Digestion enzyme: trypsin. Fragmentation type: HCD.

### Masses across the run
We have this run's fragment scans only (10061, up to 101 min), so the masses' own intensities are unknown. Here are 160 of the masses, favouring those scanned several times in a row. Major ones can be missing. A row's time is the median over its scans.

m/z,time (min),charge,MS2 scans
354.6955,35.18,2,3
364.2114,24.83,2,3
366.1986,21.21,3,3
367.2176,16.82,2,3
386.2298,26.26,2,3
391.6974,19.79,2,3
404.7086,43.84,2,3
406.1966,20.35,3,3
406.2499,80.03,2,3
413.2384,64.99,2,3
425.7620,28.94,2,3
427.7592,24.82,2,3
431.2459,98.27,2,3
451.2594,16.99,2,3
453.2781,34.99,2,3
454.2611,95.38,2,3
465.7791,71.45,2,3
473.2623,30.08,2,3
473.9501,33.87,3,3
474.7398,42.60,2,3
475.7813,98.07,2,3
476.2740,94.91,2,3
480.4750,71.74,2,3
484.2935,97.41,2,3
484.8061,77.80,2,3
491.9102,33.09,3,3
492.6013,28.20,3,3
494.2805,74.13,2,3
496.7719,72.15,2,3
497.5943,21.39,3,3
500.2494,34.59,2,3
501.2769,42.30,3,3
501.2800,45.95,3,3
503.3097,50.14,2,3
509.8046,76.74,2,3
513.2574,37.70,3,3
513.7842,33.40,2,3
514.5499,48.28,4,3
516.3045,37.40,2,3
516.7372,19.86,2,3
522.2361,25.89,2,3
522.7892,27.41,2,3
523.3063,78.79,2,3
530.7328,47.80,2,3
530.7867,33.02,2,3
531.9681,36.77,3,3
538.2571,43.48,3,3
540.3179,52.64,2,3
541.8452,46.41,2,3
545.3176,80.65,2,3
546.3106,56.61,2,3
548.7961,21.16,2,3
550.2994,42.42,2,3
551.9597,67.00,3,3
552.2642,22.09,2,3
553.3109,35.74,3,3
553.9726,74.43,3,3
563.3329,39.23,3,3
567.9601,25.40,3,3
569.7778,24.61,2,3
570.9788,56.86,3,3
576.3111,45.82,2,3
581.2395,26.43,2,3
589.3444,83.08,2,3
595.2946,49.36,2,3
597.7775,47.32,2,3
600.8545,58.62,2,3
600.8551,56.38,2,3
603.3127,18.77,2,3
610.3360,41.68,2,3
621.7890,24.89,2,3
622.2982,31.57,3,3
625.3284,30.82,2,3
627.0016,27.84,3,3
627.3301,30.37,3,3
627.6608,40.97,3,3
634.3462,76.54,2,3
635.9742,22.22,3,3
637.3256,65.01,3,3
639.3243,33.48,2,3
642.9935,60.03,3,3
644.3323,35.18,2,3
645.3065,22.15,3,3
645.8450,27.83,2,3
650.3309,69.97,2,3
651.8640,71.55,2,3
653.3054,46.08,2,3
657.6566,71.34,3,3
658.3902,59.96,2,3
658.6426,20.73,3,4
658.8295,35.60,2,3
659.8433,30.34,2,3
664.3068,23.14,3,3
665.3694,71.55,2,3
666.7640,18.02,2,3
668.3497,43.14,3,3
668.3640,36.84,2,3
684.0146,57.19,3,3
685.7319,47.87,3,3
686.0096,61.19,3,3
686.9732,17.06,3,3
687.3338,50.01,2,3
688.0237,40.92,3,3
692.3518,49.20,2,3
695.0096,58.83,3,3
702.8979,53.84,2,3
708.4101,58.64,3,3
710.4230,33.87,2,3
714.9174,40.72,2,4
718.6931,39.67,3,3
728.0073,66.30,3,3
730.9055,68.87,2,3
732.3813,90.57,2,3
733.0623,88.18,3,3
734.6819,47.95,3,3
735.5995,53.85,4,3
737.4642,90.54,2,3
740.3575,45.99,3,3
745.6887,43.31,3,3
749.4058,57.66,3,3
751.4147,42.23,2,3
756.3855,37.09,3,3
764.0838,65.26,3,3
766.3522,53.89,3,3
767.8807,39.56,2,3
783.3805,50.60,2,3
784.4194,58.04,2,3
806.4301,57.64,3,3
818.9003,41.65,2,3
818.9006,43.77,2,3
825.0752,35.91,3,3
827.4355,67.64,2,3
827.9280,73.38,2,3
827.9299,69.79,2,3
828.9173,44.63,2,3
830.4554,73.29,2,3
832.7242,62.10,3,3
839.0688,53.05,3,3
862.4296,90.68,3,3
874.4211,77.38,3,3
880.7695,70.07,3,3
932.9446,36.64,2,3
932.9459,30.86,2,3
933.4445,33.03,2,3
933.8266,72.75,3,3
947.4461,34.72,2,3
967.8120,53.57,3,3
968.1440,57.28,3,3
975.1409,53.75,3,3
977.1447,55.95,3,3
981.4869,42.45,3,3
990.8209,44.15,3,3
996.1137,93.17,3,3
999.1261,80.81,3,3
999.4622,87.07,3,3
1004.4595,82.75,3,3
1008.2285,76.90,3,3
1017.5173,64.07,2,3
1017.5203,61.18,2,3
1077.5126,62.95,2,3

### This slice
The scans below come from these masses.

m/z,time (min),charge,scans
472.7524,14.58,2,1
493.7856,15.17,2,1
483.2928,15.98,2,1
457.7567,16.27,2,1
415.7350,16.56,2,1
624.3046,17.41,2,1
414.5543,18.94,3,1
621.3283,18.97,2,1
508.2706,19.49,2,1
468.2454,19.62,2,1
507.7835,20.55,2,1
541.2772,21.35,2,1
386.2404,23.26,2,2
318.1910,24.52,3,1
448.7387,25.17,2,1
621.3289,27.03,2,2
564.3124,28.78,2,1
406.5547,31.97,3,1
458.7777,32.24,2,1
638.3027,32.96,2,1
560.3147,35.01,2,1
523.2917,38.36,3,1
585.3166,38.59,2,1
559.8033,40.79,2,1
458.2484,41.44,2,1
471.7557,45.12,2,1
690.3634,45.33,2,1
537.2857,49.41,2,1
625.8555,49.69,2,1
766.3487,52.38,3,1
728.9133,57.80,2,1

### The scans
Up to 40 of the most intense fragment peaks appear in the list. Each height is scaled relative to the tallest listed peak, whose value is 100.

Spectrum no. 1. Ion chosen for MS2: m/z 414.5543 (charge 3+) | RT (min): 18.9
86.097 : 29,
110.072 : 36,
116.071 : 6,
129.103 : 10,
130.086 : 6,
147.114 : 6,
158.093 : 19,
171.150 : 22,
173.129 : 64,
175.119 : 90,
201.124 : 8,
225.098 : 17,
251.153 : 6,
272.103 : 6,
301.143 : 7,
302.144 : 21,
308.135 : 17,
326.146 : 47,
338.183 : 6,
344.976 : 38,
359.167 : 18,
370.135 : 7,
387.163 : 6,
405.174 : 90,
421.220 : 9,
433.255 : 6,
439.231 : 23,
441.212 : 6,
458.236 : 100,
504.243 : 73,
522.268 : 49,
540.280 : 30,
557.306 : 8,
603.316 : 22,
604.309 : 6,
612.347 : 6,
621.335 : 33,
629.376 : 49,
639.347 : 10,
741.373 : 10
Peaks accounted for: 86.097 (imm L/I); 110.072 (imm H); 158.093 (y1-NH3); 173.129 (internal-TV-CO); 175.119 (y1); 201.124 (internal-TV); 225.098 (internal-SH); 251.153 (internal-HI); 308.135 (b3-H2O); 326.146 (b3); 338.183 (internal-SHI); 387.163 (y3-H2O); 405.174 (y3); 421.220 (b4-H2O); 439.231 (b4); 504.243 (y4); 522.268 (b5-H2O); 540.280 (b5); 603.316 (y5); 621.335 (b6-H2O); 639.347 (b6)
Ranked matches:
1) TSHITVVVS[Formyl]DR | 90%

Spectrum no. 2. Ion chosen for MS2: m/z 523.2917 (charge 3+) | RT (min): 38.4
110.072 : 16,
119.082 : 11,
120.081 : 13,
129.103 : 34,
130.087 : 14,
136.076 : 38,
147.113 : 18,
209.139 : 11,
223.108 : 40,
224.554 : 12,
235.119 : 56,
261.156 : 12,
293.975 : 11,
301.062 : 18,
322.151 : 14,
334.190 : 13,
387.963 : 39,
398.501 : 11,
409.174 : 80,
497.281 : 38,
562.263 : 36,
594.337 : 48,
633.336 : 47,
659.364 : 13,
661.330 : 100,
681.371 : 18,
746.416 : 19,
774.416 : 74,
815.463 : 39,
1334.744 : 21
Peaks accounted for: 110.072 (imm H); 120.081 (imm F); 129.103 (y1-H2O); 130.087 (y1-NH3); 147.113 (y1); 235.119 (internal-PH); 261.156 (y2); 322.151 (internal-SPH); 334.190 (internal-PHV); 497.281 (y4); 562.263 (b4); 594.337 (y5); 633.336 (a5); 661.330 (b5); 681.371 (y6); 746.416 (a6); 774.416 (b6)
Ranked matches:
1) ERFT[Formyl]VLISPHVNK | 65%
2) [Formyl]-ERFTVLISPHVNK | 10%

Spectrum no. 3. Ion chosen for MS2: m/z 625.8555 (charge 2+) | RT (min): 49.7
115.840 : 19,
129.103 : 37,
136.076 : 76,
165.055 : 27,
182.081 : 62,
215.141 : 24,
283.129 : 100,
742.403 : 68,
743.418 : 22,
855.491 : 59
Peaks accounted for: 136.076 (imm Y); 182.081 (y1); 215.141 (internal-LT); 283.129 (y2); 742.403 (b7); 855.491 (b8)
Ranked matches:
1) KVSQALDILTY | 90%

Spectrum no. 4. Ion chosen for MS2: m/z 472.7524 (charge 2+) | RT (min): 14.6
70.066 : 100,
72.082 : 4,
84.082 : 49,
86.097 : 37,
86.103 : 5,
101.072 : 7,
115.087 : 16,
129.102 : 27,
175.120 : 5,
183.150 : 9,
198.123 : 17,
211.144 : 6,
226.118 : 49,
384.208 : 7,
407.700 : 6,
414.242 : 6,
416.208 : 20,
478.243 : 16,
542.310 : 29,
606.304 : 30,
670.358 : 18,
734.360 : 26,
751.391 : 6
Peaks accounted for: 70.066 (imm P); 72.082 (imm V); 86.097 (imm L/I); 101.072 (imm Q); 175.120 (y1); 183.150 (a2); 198.123 (internal-PQ-CO); 211.144 (b2); 226.118 (internal-PQ); 384.208 (y7-CH4SO^2+); 407.700 (y7-NH3^2+); 414.242 (y4-CH4SO); 416.208 (y7^2+); 478.243 (y4); 606.304 (y5); 670.358 (y6-CH4SO); 734.360 (y6)
Ranked matches:
1) IPQQGM[Oxidation]VR | 99%

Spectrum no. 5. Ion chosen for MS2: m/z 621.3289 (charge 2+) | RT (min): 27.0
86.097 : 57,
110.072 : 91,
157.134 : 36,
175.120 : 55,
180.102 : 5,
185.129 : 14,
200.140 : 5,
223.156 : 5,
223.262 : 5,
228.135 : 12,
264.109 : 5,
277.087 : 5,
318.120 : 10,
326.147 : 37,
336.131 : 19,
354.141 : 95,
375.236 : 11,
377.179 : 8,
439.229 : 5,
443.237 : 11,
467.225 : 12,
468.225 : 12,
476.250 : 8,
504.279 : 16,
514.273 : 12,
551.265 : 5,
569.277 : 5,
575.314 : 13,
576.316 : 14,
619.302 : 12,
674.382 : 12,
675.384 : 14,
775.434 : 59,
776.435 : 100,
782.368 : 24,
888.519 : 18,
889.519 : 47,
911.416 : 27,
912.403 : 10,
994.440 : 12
Peaks accounted for: 86.097 (imm L/I); 110.072 (imm H); 175.120 (y1); 326.147 (a3); 336.131 (b3-H2O); 354.141 (b3); 377.179 (y3); 439.229 (a4); 467.225 (b4); 476.250 (y4); 575.314 (y5); 674.382 (y6); 775.434 (y7); 888.519 (y8)
Ranked matches:
1) TS[Formyl]HITVVVSDR | 35%
2) T[Formyl]SHITVVVSDR | 25%
3) [Formyl]-TSHITVVVSDR | 25%

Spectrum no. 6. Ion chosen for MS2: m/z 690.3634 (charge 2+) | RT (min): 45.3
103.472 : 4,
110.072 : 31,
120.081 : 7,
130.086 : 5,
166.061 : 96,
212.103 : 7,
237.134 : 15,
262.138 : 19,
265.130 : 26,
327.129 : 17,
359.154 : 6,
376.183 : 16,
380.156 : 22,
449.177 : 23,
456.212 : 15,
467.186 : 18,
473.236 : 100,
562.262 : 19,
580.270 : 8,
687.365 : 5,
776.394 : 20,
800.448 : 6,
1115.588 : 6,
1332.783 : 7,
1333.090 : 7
Peaks accounted for: 110.072 (imm H); 130.086 (y1-NH3); 166.061 (b1); 212.103 (internal-PN); 237.134 (a2); 262.138 (y2); 265.130 (b2); 327.129 (internal-PND); 359.154 (y3-NH3); 376.183 (y3); 380.156 (b3); 449.177 (b4-H2O); 456.212 (y4-NH3); 467.186 (b4); 473.236 (y4); 562.262 (b5-H2O); 580.270 (b5); 687.365 (y6); 776.394 (b7-H2O); 800.448 (y7); 1115.588 (y10)
Ranked matches:
1) [Formyl]-HVDSLITIPNDK | 90%

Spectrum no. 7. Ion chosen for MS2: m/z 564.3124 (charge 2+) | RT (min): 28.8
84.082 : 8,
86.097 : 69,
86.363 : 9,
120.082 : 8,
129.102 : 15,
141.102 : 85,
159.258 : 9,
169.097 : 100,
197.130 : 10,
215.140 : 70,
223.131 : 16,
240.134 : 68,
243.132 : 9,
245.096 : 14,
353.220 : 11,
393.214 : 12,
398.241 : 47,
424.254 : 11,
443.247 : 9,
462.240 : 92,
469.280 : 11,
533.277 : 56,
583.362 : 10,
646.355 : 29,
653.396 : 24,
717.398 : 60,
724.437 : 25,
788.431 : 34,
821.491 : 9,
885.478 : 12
Peaks accounted for: none made
Ranked matches: no peptide assigned

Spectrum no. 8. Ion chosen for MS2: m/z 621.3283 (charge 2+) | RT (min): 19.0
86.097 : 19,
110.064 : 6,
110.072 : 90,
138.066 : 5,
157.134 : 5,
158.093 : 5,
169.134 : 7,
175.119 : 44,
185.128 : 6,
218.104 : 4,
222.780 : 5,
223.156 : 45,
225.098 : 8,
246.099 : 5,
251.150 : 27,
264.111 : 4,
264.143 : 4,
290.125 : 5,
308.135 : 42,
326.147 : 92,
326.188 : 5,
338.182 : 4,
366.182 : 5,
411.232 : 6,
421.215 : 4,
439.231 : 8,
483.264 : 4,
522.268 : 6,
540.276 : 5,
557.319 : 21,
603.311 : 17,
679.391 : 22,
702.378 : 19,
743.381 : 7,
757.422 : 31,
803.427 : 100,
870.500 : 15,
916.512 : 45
The same neutral mass as scan 1, in a different charge state and at about the same time. Recurring here: that scan's b3, b4, b5, y1 and y5.
Peaks accounted for: 86.097 (imm L/I); 110.072 (imm H); 158.093 (y1-NH3); 175.119 (y1); 223.156 (internal-HI-CO); 225.098 (internal-SH); 251.150 (internal-HI); 308.135 (b3-H2O); 326.147 (b3); 338.182 (internal-SHI); 439.231 (b4); 522.268 (b5-H2O); 540.276 (b5); 603.311 (y5); 702.378 (y6); 803.427 (y7); 916.512 (y8)
Ranked matches:
1) TSHITVVVS[Formyl]DR | 85%

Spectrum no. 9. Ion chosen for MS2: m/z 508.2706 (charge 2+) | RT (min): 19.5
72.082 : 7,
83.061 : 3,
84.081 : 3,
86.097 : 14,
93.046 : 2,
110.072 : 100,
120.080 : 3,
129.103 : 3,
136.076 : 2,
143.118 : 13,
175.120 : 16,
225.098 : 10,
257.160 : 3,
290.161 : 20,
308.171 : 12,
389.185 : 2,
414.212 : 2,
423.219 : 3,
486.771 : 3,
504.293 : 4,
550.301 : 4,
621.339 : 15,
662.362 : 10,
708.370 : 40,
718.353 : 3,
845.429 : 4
Peaks accounted for: 72.082 (imm V); 86.097 (imm L/I); 110.072 (imm H); 120.080 (imm F); 143.118 (a2); 175.120 (y1); 225.098 (internal-HS); 257.160 (y2-NH3); 290.161 (b3-H2O); 308.171 (b3); 414.212 (y7-H2O^2+); 423.219 (y7^2+); 550.301 (y4); 621.339 (y5); 708.370 (y6); 845.429 (y7)
Ranked matches:
1) GLHSAFT[Formyl]VR | 85%

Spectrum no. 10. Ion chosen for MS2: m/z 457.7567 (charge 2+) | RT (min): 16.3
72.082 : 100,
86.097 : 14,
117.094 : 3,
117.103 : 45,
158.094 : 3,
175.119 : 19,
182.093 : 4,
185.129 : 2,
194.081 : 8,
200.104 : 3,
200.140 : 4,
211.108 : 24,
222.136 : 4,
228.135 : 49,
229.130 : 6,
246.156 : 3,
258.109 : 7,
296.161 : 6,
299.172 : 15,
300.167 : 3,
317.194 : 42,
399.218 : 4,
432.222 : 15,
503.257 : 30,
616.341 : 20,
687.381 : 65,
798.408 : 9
Peaks accounted for: 72.082 (imm V); 86.097 (imm L/I); 158.094 (y1-NH3); 175.119 (y1); 185.129 (internal-AL); 200.104 (internal-QA); 200.140 (a2); 211.108 (b2-NH3); 228.135 (b2); 229.130 (y2-NH3); 246.156 (y2); 258.109 (internal-ADA); 299.172 (b3); 300.167 (y3-NH3); 317.194 (y3); 399.218 (y8-H2O^2+); 432.222 (y4); 503.257 (y5); 616.341 (y6); 687.381 (y7); 798.408 (y8-NH3)
Ranked matches:
1) VQALADAAR | 99%

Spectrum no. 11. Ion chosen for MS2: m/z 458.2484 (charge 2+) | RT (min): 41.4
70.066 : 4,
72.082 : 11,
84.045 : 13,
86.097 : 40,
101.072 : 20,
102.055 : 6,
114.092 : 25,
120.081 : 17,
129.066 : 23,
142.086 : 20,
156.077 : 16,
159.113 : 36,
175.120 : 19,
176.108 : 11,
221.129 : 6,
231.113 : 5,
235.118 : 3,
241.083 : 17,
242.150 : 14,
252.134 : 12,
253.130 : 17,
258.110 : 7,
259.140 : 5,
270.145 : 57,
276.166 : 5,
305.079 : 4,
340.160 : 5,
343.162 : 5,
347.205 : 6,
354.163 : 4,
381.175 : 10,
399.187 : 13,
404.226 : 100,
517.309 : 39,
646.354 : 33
Peaks accounted for: 84.045 (imm E-H2O); 86.097 (imm L/I); 101.072 (imm Q); 102.055 (imm E); 114.092 (a1); 129.066 (internal-GA); 142.086 (b1); 175.120 (y1); 242.150 (a2); 252.134 (b2-H2O); 258.110 (internal-QE); 259.140 (y2-NH3); 270.145 (b2); 276.166 (y2); 347.205 (y3); 381.175 (b3-H2O); 399.187 (b3); 404.226 (y4); 517.309 (y5); 646.354 (y6)
Ranked matches:
1) [Formyl]-LQELGATR | 90%

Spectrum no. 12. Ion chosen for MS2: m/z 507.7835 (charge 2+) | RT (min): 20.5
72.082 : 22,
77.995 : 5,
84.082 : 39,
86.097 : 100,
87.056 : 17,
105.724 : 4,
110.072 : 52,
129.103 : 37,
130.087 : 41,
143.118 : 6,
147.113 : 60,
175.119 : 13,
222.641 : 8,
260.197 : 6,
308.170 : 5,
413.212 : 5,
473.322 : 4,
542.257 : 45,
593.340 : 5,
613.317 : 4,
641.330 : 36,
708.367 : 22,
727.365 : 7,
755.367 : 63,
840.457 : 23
Peaks accounted for: 72.082 (imm V); 84.082 (imm K-NH3); 86.097 (imm L/I); 87.056 (imm N); 129.103 (y1-H2O); 130.087 (y1-NH3); 147.113 (y1); 260.197 (y2); 413.212 (b3); 542.257 (b4); 641.330 (b5); 755.367 (b6)
Ranked matches:
1) [Formyl]-RVEEVNIK | 85%

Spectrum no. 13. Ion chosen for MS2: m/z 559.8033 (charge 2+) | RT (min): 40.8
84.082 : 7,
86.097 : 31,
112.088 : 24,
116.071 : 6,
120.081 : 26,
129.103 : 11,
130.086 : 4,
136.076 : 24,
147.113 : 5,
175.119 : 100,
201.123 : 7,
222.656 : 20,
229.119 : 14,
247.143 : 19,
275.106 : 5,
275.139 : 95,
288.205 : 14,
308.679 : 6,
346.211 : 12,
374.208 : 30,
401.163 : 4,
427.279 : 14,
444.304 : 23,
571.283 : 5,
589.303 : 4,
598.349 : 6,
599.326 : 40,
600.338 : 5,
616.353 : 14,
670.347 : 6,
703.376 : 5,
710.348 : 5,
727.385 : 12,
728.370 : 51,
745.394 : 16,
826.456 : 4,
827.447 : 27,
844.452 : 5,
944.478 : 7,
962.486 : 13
Peaks accounted for: 86.097 (imm L/I); 112.088 (imm R-NH3); 120.081 (imm F); 175.119 (y1); 201.123 (internal-VE-CO); 229.119 (internal-VE); 247.143 (a2); 275.139 (b2); 308.679 (y5^2+); 346.211 (a3); 374.208 (b3); 427.279 (y3-NH3); 444.304 (y3); 598.349 (y5-H2O); 599.326 (y5-NH3); 616.353 (y5); 727.385 (y6-H2O); 728.370 (y6-NH3); 745.394 (y6); 826.456 (y7-H2O); 944.478 (b8)
Ranked matches:
1) [Formyl]-FVVEGDLRR | 85%

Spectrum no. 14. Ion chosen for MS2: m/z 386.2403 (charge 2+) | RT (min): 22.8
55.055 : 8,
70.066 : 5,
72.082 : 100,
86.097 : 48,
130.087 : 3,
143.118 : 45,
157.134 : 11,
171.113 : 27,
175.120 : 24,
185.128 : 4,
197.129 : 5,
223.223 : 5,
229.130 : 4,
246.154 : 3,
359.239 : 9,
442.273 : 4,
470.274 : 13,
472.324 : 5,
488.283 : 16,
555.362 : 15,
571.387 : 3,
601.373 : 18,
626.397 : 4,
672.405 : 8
Peaks accounted for: 72.082 (imm V); 86.097 (imm L/I); 143.118 (a2); 157.134 (internal-AI-CO); 171.113 (b2); 175.120 (y1); 185.128 (internal-AI); 229.130 (y2-NH3); 246.154 (y2); 359.239 (y3); 470.274 (y4-H2O); 488.283 (y4); 601.373 (y5); 672.405 (y6)
Ranked matches:
1) VAIT[Formyl]IAR | 90%

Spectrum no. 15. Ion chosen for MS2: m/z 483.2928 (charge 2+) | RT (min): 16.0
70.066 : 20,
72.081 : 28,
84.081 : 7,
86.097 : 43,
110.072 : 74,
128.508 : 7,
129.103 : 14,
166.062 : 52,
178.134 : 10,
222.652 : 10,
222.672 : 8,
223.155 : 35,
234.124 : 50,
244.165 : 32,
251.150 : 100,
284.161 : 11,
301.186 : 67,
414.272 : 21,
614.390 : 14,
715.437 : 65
Peaks accounted for: 70.066 (imm P); 72.081 (imm V); 84.081 (imm K-NH3); 86.097 (imm L/I); 110.072 (imm H); 129.103 (y1-H2O); 223.155 (a2); 244.165 (y2); 251.150 (b2); 284.161 (y3-NH3); 301.186 (y3); 414.272 (y4); 614.390 (y6); 715.437 (y7)
Ranked matches:
1) LHTTVIGPK | 99%

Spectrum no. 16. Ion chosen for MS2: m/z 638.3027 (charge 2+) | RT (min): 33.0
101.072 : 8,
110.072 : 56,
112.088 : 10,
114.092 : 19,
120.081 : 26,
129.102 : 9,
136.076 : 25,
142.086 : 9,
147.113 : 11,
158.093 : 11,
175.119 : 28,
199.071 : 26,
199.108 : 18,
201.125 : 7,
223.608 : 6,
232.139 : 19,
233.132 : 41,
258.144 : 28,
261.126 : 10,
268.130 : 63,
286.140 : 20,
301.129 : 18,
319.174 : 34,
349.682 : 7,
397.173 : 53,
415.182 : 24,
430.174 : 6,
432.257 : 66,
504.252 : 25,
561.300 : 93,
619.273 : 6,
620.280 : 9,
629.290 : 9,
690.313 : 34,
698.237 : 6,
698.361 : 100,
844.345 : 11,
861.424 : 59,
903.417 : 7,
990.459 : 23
Peaks accounted for: 110.072 (imm H); 112.088 (imm R-NH3); 114.092 (a1); 136.076 (imm Y); 142.086 (b1); 158.093 (y1-NH3); 175.119 (y1); 199.108 (b2); 201.125 (internal-LS); 232.139 (y2); 258.144 (a3); 268.130 (b3-H2O); 286.140 (b3); 301.129 (internal-YH); 319.174 (y3); 349.682 (y6^2+); 397.173 (b4-H2O); 415.182 (b4); 430.174 (internal-EYH); 432.257 (y4); 561.300 (y5); 629.290 (precursor-H2O^2+); 698.361 (y6); 844.345 (b7); 861.424 (y7); 990.459 (y8)
Ranked matches:
1) [Formyl]-IGSEYHELSGR | 90%

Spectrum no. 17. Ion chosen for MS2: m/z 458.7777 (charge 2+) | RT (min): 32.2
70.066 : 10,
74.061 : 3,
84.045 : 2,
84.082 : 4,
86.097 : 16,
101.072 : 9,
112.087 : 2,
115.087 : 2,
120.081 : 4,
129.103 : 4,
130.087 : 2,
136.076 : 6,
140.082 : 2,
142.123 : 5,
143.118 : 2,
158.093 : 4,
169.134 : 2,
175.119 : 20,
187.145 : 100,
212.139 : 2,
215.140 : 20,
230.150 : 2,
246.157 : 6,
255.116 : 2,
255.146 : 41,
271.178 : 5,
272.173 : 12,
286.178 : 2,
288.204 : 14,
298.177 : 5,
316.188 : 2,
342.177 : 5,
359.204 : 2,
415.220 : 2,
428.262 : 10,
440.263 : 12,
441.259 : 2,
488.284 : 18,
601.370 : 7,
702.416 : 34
Peaks accounted for: 74.061 (a1); 84.045 (imm E-H2O); 86.097 (imm L/I); 112.087 (imm R-NH3); 158.093 (y1-NH3); 175.119 (y1); 187.145 (a2); 215.140 (b2); 271.178 (y2-NH3); 286.178 (internal-TLA); 288.204 (y2); 298.177 (b3-H2O); 316.188 (b3); 415.220 (internal-TLAE); 488.284 (y4); 601.370 (y5); 702.416 (y6)
Ranked matches:
1) TITLAELR | 50%
2) TITIAELR | 50%

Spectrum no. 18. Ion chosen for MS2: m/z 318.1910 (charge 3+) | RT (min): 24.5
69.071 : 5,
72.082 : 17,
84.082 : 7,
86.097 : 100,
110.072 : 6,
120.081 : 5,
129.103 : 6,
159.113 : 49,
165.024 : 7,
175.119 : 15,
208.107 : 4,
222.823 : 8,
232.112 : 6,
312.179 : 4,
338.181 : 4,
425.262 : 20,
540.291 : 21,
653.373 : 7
Peaks accounted for: 72.082 (imm V); 86.097 (imm L/I); 110.072 (imm H); 175.119 (y1); 312.179 (y2); 425.262 (y3); 540.291 (y4); 653.373 (y5)
Ranked matches:
1) LSVIDLHR | 99%

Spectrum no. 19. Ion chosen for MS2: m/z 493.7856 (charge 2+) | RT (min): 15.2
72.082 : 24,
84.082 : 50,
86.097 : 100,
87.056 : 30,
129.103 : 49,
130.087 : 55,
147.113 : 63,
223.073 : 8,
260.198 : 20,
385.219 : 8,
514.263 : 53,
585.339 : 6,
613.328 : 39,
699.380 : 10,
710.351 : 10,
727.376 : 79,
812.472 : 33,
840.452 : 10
Against scan 12, the neutral mass is about 28.00 Da lighter. The peaks in common include scan 12's y1 and y2. Shifted by that mass: scan 12's b3 to 385.219, b4 to 514.263, b5 to 613.328, b6 to 727.376.
Peaks accounted for: 72.082 (imm V); 84.082 (imm K-NH3); 86.097 (imm L/I); 87.056 (imm N); 129.103 (y1-H2O); 130.087 (y1-NH3); 147.113 (y1); 260.198 (y2); 385.219 (b3); 514.263 (b4); 585.339 (a5); 613.328 (b5); 699.380 (a6); 710.351 (b6-NH3); 727.376 (b6); 840.452 (b7)
Ranked matches:
1) RVEEVNIK | 98%

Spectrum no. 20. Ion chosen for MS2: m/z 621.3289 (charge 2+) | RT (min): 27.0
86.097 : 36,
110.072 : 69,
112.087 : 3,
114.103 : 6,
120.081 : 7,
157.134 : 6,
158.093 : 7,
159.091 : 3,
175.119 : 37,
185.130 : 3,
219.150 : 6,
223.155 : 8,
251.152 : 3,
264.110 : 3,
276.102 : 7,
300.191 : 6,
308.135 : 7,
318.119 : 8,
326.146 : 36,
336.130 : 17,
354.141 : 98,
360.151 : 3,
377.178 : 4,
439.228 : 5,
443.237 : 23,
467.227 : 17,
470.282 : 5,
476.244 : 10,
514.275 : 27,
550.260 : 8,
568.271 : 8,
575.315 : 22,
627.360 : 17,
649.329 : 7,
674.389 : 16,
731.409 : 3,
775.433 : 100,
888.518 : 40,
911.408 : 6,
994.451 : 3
Peaks accounted for: 86.097 (imm L/I); 110.072 (imm H); 112.087 (imm R-NH3); 158.093 (y1-NH3); 175.119 (y1); 223.155 (internal-HI-CO); 251.152 (internal-HI); 300.191 (internal-TVV); 326.146 (a3); 336.130 (b3-H2O); 354.141 (b3); 360.151 (y3-NH3); 377.178 (y3); 439.228 (a4); 467.227 (b4); 476.244 (y4); 550.260 (b5-H2O); 568.271 (b5); 575.315 (y5); 649.329 (b6-H2O); 674.389 (y6); 775.433 (y7); 888.518 (y8)
Ranked matches:
1) [Formyl]-TSHITVVVSDR | 60%
2) TS[Formyl]HITVVVSDR | 15%
3) T[Formyl]SHITVVVSDR | 10%

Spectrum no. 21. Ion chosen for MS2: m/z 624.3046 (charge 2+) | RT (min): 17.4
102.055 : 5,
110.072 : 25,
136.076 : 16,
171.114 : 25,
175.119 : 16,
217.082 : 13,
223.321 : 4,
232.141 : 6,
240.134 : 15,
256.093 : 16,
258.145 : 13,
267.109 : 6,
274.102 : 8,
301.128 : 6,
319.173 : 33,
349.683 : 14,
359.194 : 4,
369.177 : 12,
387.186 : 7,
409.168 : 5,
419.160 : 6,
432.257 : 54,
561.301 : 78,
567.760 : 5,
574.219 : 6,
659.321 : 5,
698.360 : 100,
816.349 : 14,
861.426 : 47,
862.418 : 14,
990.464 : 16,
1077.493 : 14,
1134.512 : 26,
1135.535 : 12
Relative to scan 16, this peptide measures about 28.00 Da lighter. Shared peaks include scan 16's y2, y3, y4, y5, y6, y6^2+, y7 and y8. Moved by the same mass: scan 16's b2 to 171.114, b3 to 258.145, b4 to 387.186, b7 to 816.349.
Peaks accounted for: 102.055 (imm E); 110.072 (imm H); 136.076 (imm Y); 171.114 (b2); 175.119 (y1); 217.082 (internal-SE); 232.141 (y2); 240.134 (b3-H2O); 256.093 (internal-GSE-H2O); 258.145 (b3); 267.109 (internal-HE); 274.102 (internal-GSE); 301.128 (internal-YH); 319.173 (y3); 349.683 (y6^2+); 359.194 (a4); 369.177 (b4-H2O); 387.186 (b4); 432.257 (y4); 561.301 (y5); 567.760 (y10^2+); 698.360 (y6); 816.349 (b7); 861.426 (y7); 990.464 (y8); 1077.493 (y9); 1134.512 (y10)
Ranked matches:
1) IGSEYHELSGR | 99%

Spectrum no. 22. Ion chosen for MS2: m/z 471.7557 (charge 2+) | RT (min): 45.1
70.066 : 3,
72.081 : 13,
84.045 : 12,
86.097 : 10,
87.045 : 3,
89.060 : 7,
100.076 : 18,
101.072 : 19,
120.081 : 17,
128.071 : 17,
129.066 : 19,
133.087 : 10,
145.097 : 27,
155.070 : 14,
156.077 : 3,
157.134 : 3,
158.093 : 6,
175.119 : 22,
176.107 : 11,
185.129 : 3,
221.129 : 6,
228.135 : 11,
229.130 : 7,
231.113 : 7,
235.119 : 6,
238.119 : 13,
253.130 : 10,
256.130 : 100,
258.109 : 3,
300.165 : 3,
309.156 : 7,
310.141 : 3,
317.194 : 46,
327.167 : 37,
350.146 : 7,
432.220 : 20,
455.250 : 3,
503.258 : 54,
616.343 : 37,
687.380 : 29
Relative to scan 10, this peptide measures about 28.00 Da heavier. The peaks in common include that scan's y1, y3, y4, y5, y6 and y7. Shifted by that mass: scan 10's b2 to 256.130, b3 to 327.167.
Peaks accounted for: 72.081 (imm V); 84.045 (imm Q-NH3); 86.097 (imm L/I); 100.076 (a1); 101.072 (imm Q); 128.071 (b1); 157.134 (internal-AL-CO); 158.093 (y1-NH3); 175.119 (y1); 185.129 (internal-AL); 228.135 (a2); 229.130 (y2-NH3); 238.119 (b2-H2O); 256.130 (b2); 258.109 (internal-ADA); 300.165 (y3-NH3); 309.156 (b3-H2O); 310.141 (b3-NH3); 317.194 (y3); 327.167 (b3); 432.220 (y4); 503.258 (y5); 616.343 (y6); 687.380 (y7)
Ranked matches:
1) [Formyl]-VQALADAAR | 90%

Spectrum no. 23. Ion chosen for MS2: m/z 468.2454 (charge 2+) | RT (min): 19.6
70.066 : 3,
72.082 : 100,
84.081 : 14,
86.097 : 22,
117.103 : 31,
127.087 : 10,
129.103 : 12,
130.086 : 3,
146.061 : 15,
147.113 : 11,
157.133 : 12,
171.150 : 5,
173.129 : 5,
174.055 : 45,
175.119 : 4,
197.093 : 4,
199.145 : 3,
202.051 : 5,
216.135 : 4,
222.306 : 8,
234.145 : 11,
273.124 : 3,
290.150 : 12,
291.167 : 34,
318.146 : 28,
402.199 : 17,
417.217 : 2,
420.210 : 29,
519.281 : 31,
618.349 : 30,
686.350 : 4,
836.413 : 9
Peaks accounted for: 72.082 (imm V); 84.081 (imm K-NH3); 129.103 (y1-H2O); 130.086 (y1-NH3); 147.113 (y1); 171.150 (internal-VV-CO); 199.145 (internal-VV); 216.135 (y2-H2O); 234.145 (y2); 290.150 (a2); 291.167 (y3); 318.146 (b2); 402.199 (y4-H2O); 417.217 (b3); 420.210 (y4); 519.281 (y5); 618.349 (y6); 836.413 (y7)
Ranked matches:
1) VW[Dioxidation]VVEGSK | 90%

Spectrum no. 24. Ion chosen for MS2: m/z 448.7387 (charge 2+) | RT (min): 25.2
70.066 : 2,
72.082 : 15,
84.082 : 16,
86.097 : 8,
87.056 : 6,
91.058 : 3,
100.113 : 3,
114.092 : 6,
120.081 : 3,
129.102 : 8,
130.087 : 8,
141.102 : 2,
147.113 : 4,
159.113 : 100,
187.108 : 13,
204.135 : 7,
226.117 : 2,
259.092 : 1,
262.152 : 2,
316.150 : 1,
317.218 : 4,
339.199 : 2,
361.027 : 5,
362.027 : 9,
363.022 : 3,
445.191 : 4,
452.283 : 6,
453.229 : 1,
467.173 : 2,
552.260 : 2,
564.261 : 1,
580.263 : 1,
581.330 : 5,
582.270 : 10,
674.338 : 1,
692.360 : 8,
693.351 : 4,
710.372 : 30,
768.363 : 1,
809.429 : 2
Peaks accounted for: 72.082 (imm V); 84.082 (imm K-NH3); 86.097 (imm L/I); 129.102 (y1-H2O); 130.087 (y1-NH3); 147.113 (y1); 159.113 (a2); 187.108 (b2); 204.135 (y2); 316.150 (b3); 317.218 (y3); 467.173 (b4); 580.263 (b5); 581.330 (y5); 692.360 (y6-H2O); 693.351 (b6); 710.372 (y6); 809.429 (y7)
Ranked matches:
1) SVEEILGK, carrying a sodium ion in place of a proton (+21.982 Da) at an undetermined site | 90%

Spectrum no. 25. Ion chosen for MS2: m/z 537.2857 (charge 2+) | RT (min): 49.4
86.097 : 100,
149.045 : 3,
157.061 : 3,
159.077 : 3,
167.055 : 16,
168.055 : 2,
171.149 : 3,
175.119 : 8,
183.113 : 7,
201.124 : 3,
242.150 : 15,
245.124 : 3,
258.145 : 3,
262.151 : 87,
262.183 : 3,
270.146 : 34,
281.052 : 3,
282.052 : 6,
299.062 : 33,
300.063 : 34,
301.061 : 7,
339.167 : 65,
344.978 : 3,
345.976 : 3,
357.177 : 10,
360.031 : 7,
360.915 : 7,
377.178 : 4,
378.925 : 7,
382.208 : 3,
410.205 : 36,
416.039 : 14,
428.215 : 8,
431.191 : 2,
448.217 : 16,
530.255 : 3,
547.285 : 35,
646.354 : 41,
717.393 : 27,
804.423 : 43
Peaks accounted for: 86.097 (imm L/I); 157.061 (b2); 159.077 (internal-SA); 175.119 (y1); 183.113 (internal-LS-H2O); 201.124 (internal-LS); 242.150 (a3); 245.124 (y2-NH3); 258.145 (internal-SAV); 262.151 (y2); 270.146 (b3); 339.167 (b4-H2O); 357.177 (b4); 377.178 (y3); 410.205 (b5-H2O); 428.215 (b5); 431.191 (y4-NH3); 448.217 (y4); 530.255 (y5-NH3); 547.285 (y5); 646.354 (y6); 717.393 (y7); 804.423 (y8)
Ranked matches:
1) [Formyl]-GALSAVVADSR | 90%

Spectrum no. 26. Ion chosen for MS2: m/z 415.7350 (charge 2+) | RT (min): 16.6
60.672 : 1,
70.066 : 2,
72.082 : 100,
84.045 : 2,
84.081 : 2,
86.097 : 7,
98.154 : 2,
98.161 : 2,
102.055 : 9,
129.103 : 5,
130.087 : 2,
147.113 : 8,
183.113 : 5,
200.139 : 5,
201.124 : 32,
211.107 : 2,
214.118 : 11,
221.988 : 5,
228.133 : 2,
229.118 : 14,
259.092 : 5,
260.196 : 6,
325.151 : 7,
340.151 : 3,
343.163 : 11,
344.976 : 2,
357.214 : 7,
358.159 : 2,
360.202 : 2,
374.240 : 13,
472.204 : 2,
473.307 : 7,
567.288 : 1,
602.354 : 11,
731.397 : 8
Against scan 19, the neutral mass is about 156.10 Da lighter. Shared peaks include that scan's y1 and y2. Moved by the same mass: scan 19's b3 to 229.118 (b2 here), b4 to 358.159 (b3 here).
Peaks accounted for: 72.082 (imm V); 84.045 (imm E-H2O); 84.081 (imm K-NH3); 86.097 (imm L/I); 102.055 (imm E); 129.103 (y1-H2O); 130.087 (y1-NH3); 147.113 (y1); 200.139 (internal-NI-CO); 201.124 (a2); 211.107 (b2-H2O); 214.118 (internal-VN); 228.133 (internal-NI); 229.118 (b2); 259.092 (internal-EE); 260.196 (y2); 325.151 (internal-EVN-H2O); 340.151 (b3-H2O); 343.163 (internal-EVN); 357.214 (y3-NH3); 358.159 (b3); 374.240 (y3); 472.204 (internal-EEVN); 473.307 (y4); 602.354 (y5); 731.397 (y6)
Ranked matches:
1) VEEVNIK | 99%

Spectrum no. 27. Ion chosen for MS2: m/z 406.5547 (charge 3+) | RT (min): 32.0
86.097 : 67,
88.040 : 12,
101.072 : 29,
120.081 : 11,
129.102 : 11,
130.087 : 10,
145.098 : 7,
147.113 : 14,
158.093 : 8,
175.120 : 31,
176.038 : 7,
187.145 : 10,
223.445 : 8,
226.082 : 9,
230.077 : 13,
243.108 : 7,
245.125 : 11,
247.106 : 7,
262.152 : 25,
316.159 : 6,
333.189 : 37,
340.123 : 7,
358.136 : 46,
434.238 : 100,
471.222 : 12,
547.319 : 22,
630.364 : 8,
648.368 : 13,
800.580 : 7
Peaks accounted for: 86.097 (imm L/I); 88.040 (a1); 101.072 (imm Q); 158.093 (y1-NH3); 175.120 (y1); 230.077 (b2); 243.108 (internal-NQ); 245.125 (y2-NH3); 262.152 (y2); 316.159 (y3-NH3); 333.189 (y3); 340.123 (b3-H2O); 358.136 (b3); 434.238 (y4); 471.222 (b4); 547.319 (y5); 630.364 (y6-H2O); 648.368 (y6)
Ranked matches:
1) N[Deamidated]NQLVTLTASR | 60%
2) NN[Deamidated]QLVTLTASR | 35%

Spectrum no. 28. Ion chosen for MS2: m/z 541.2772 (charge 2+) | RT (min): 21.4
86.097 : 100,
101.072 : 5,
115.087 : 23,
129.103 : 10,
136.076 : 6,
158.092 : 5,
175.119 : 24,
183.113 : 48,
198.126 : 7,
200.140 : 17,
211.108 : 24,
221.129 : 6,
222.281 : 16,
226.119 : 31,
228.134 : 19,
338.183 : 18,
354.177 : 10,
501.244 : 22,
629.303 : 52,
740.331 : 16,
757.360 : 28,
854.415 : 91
Peaks accounted for: 86.097 (imm L/I); 101.072 (imm Q); 136.076 (imm Y); 158.092 (y1-NH3); 175.119 (y1); 200.140 (a2); 211.108 (b2-NH3); 226.119 (internal-PQ); 228.134 (b2); 338.183 (y2); 354.177 (internal-PQQ); 501.244 (y3); 629.303 (y4); 740.331 (y5-NH3); 757.360 (y5); 854.415 (y6)
Ranked matches:
1) LNPQQYYR | 99%

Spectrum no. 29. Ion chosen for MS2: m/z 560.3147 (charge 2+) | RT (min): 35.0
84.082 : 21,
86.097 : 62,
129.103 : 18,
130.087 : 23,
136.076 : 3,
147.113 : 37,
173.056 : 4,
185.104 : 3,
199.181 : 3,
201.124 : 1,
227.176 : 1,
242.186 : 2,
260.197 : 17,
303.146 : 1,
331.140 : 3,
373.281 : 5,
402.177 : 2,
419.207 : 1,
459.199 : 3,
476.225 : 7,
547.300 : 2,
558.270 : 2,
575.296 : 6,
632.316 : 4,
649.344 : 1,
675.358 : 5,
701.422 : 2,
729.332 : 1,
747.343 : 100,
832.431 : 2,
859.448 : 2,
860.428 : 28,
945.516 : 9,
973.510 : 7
Peaks accounted for: 84.082 (imm K-NH3); 86.097 (imm L/I); 129.103 (y1-H2O); 130.087 (y1-NH3); 136.076 (imm Y); 147.113 (y1); 173.056 (internal-GD); 185.104 (b1); 199.181 (internal-II-CO); 227.176 (internal-II); 242.186 (y2-H2O); 260.197 (y2); 331.140 (b2-NH3); 373.281 (y3); 402.177 (b3-NH3); 419.207 (b3); 459.199 (b4-NH3); 476.225 (b4); 547.300 (a5); 558.270 (b5-NH3); 575.296 (b5); 632.316 (b6); 701.422 (y7); 729.332 (b7-H2O); 747.343 (b7); 832.431 (a8); 860.428 (b8); 945.516 (a9); 973.510 (b9)
Ranked matches:
1) [Formyl]-RYAGVGDIIK | 90%

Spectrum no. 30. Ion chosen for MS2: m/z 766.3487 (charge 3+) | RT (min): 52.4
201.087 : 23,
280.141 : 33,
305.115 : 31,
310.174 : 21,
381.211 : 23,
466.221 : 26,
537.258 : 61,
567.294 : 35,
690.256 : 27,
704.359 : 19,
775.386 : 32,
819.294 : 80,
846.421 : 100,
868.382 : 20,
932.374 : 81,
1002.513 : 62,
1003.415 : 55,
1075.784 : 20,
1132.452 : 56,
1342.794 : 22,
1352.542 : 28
Peaks accounted for: 201.087 (internal-AE); 280.141 (internal-AAH); 310.174 (y2); 381.211 (y3); 466.221 (internal-AAHW); 567.294 (y4); 690.256 (b5); 775.386 (y6); 819.294 (b6); 846.421 (y7); 868.382 (b7-CH4SO); 932.374 (b7); 1002.513 (y9); 1003.415 (b8); 1132.452 (b9); 1352.542 (b11)
Ranked matches:
1) [Formyl]-TFEM[Oxidation]HEIAEYGVAAHWAYK | 65%
2) T[Formyl]FEM[Oxidation]HEIAEYGVAAHWAYK | 20%

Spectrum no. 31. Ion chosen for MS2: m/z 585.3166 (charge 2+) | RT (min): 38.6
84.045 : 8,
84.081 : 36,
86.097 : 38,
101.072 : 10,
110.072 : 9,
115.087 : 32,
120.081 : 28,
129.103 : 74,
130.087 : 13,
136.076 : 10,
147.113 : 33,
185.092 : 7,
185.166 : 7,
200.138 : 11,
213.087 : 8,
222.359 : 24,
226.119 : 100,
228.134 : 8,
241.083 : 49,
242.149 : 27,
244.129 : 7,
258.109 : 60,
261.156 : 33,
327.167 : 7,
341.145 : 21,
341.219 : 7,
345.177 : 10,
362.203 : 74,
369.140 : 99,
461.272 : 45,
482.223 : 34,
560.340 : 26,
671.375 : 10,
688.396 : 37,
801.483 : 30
Peaks accounted for: 84.045 (imm Q-NH3); 84.081 (imm K-NH3); 86.097 (imm L/I); 101.072 (imm Q); 129.103 (y1-H2O); 130.087 (y1-NH3); 147.113 (y1); 200.138 (internal-QV-CO); 213.087 (a2); 226.119 (internal-PQ); 228.134 (internal-QV); 241.083 (b2); 242.149 (internal-QL); 244.129 (y2-NH3); 261.156 (y2); 341.145 (a3); 341.219 (internal-LQV); 345.177 (y3-NH3); 362.203 (y3); 369.140 (b3); 461.272 (y4); 482.223 (b4); 560.340 (y5); 671.375 (y6-NH3); 688.396 (y6); 801.483 (y7)
Ranked matches:
1) [Formyl]-DPQLQVVTNK | 90%

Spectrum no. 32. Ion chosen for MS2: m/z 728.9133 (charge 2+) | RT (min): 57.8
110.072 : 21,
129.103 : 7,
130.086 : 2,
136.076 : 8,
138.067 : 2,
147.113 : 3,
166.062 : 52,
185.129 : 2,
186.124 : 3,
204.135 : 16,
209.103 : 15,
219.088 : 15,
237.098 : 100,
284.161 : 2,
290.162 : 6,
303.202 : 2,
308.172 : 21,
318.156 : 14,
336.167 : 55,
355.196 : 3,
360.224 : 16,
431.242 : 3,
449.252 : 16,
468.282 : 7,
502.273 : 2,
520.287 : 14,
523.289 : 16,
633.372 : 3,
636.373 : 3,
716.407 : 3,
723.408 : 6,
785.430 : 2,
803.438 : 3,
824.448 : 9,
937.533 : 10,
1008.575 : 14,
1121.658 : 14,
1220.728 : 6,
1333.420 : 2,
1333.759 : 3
Peaks accounted for: 110.072 (imm H); 129.103 (y1-H2O); 130.086 (y1-NH3); 136.076 (imm Y); 138.067 (a1); 147.113 (y1); 166.062 (b1); 185.129 (internal-IA); 186.124 (y2-H2O); 204.135 (y2); 209.103 (a2); 219.088 (b2-H2O); 237.098 (b2); 303.202 (y3); 308.172 (a3); 318.156 (b3-H2O); 336.167 (b3); 360.224 (y4); 431.242 (b4-H2O); 449.252 (b4); 502.273 (b5-H2O); 520.287 (b5); 523.289 (y5); 633.372 (b6); 636.373 (y6); 716.407 (b7-H2O); 723.408 (y7); 803.438 (b8-H2O); 824.448 (y8); 937.533 (y9); 1008.575 (y10); 1121.658 (y11); 1220.728 (y12)
Ranked matches:
1) [Formyl]-HAVIALTSIYGVGK | 85%

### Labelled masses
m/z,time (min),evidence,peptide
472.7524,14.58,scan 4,IPQQGM[Oxidation]VR
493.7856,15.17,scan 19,RVEEVNIK
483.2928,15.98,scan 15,LHTTVIGPK
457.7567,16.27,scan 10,VQALADAAR
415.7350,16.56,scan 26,VEEVNIK
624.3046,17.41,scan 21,IGSEYHELSGR
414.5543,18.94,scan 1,TSHITVVVS[Formyl]DR
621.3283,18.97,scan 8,TSHITVVVS[Formyl]DR
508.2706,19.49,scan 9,GLHSAFT[Formyl]VR
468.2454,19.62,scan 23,VW[Dioxidation]VVEGSK
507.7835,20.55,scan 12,[Formyl]-RVEEVNIK
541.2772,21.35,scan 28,LNPQQYYR
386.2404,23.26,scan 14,VAIT[Formyl]IAR
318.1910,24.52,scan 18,LSVIDLHR
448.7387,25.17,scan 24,"SVEEILGK and a sodium ion in place of a proton (+21.982 Da), position not fixed by the fragments"
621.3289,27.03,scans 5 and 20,[Formyl]-TSHITVVVSDR (site uncertain)
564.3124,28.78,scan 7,not assigned
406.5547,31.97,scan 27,N[Deamidated]NQLVTLTASR (site uncertain)
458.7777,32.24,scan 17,TITLAELR (I or L uncertain)
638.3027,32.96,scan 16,[Formyl]-IGSEYHELSGR
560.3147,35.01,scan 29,[Formyl]-RYAGVGDIIK
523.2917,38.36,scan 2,ERFT[Formyl]VLISPHVNK (uncertain)
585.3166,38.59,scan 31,[Formyl]-DPQLQVVTNK
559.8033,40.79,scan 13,[Formyl]-FVVEGDLRR
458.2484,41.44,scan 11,[Formyl]-LQELGATR
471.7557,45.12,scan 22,[Formyl]-VQALADAAR
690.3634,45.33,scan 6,[Formyl]-HVDSLITIPNDK
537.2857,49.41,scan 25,[Formyl]-GALSAVVADSR
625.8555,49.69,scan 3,KVSQALDILTY
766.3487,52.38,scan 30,[Formyl]-TFEM[Oxidation]HEIAEYGVAAHWAYK (site uncertain)
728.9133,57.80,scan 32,[Formyl]-HAVIALTSIYGVGK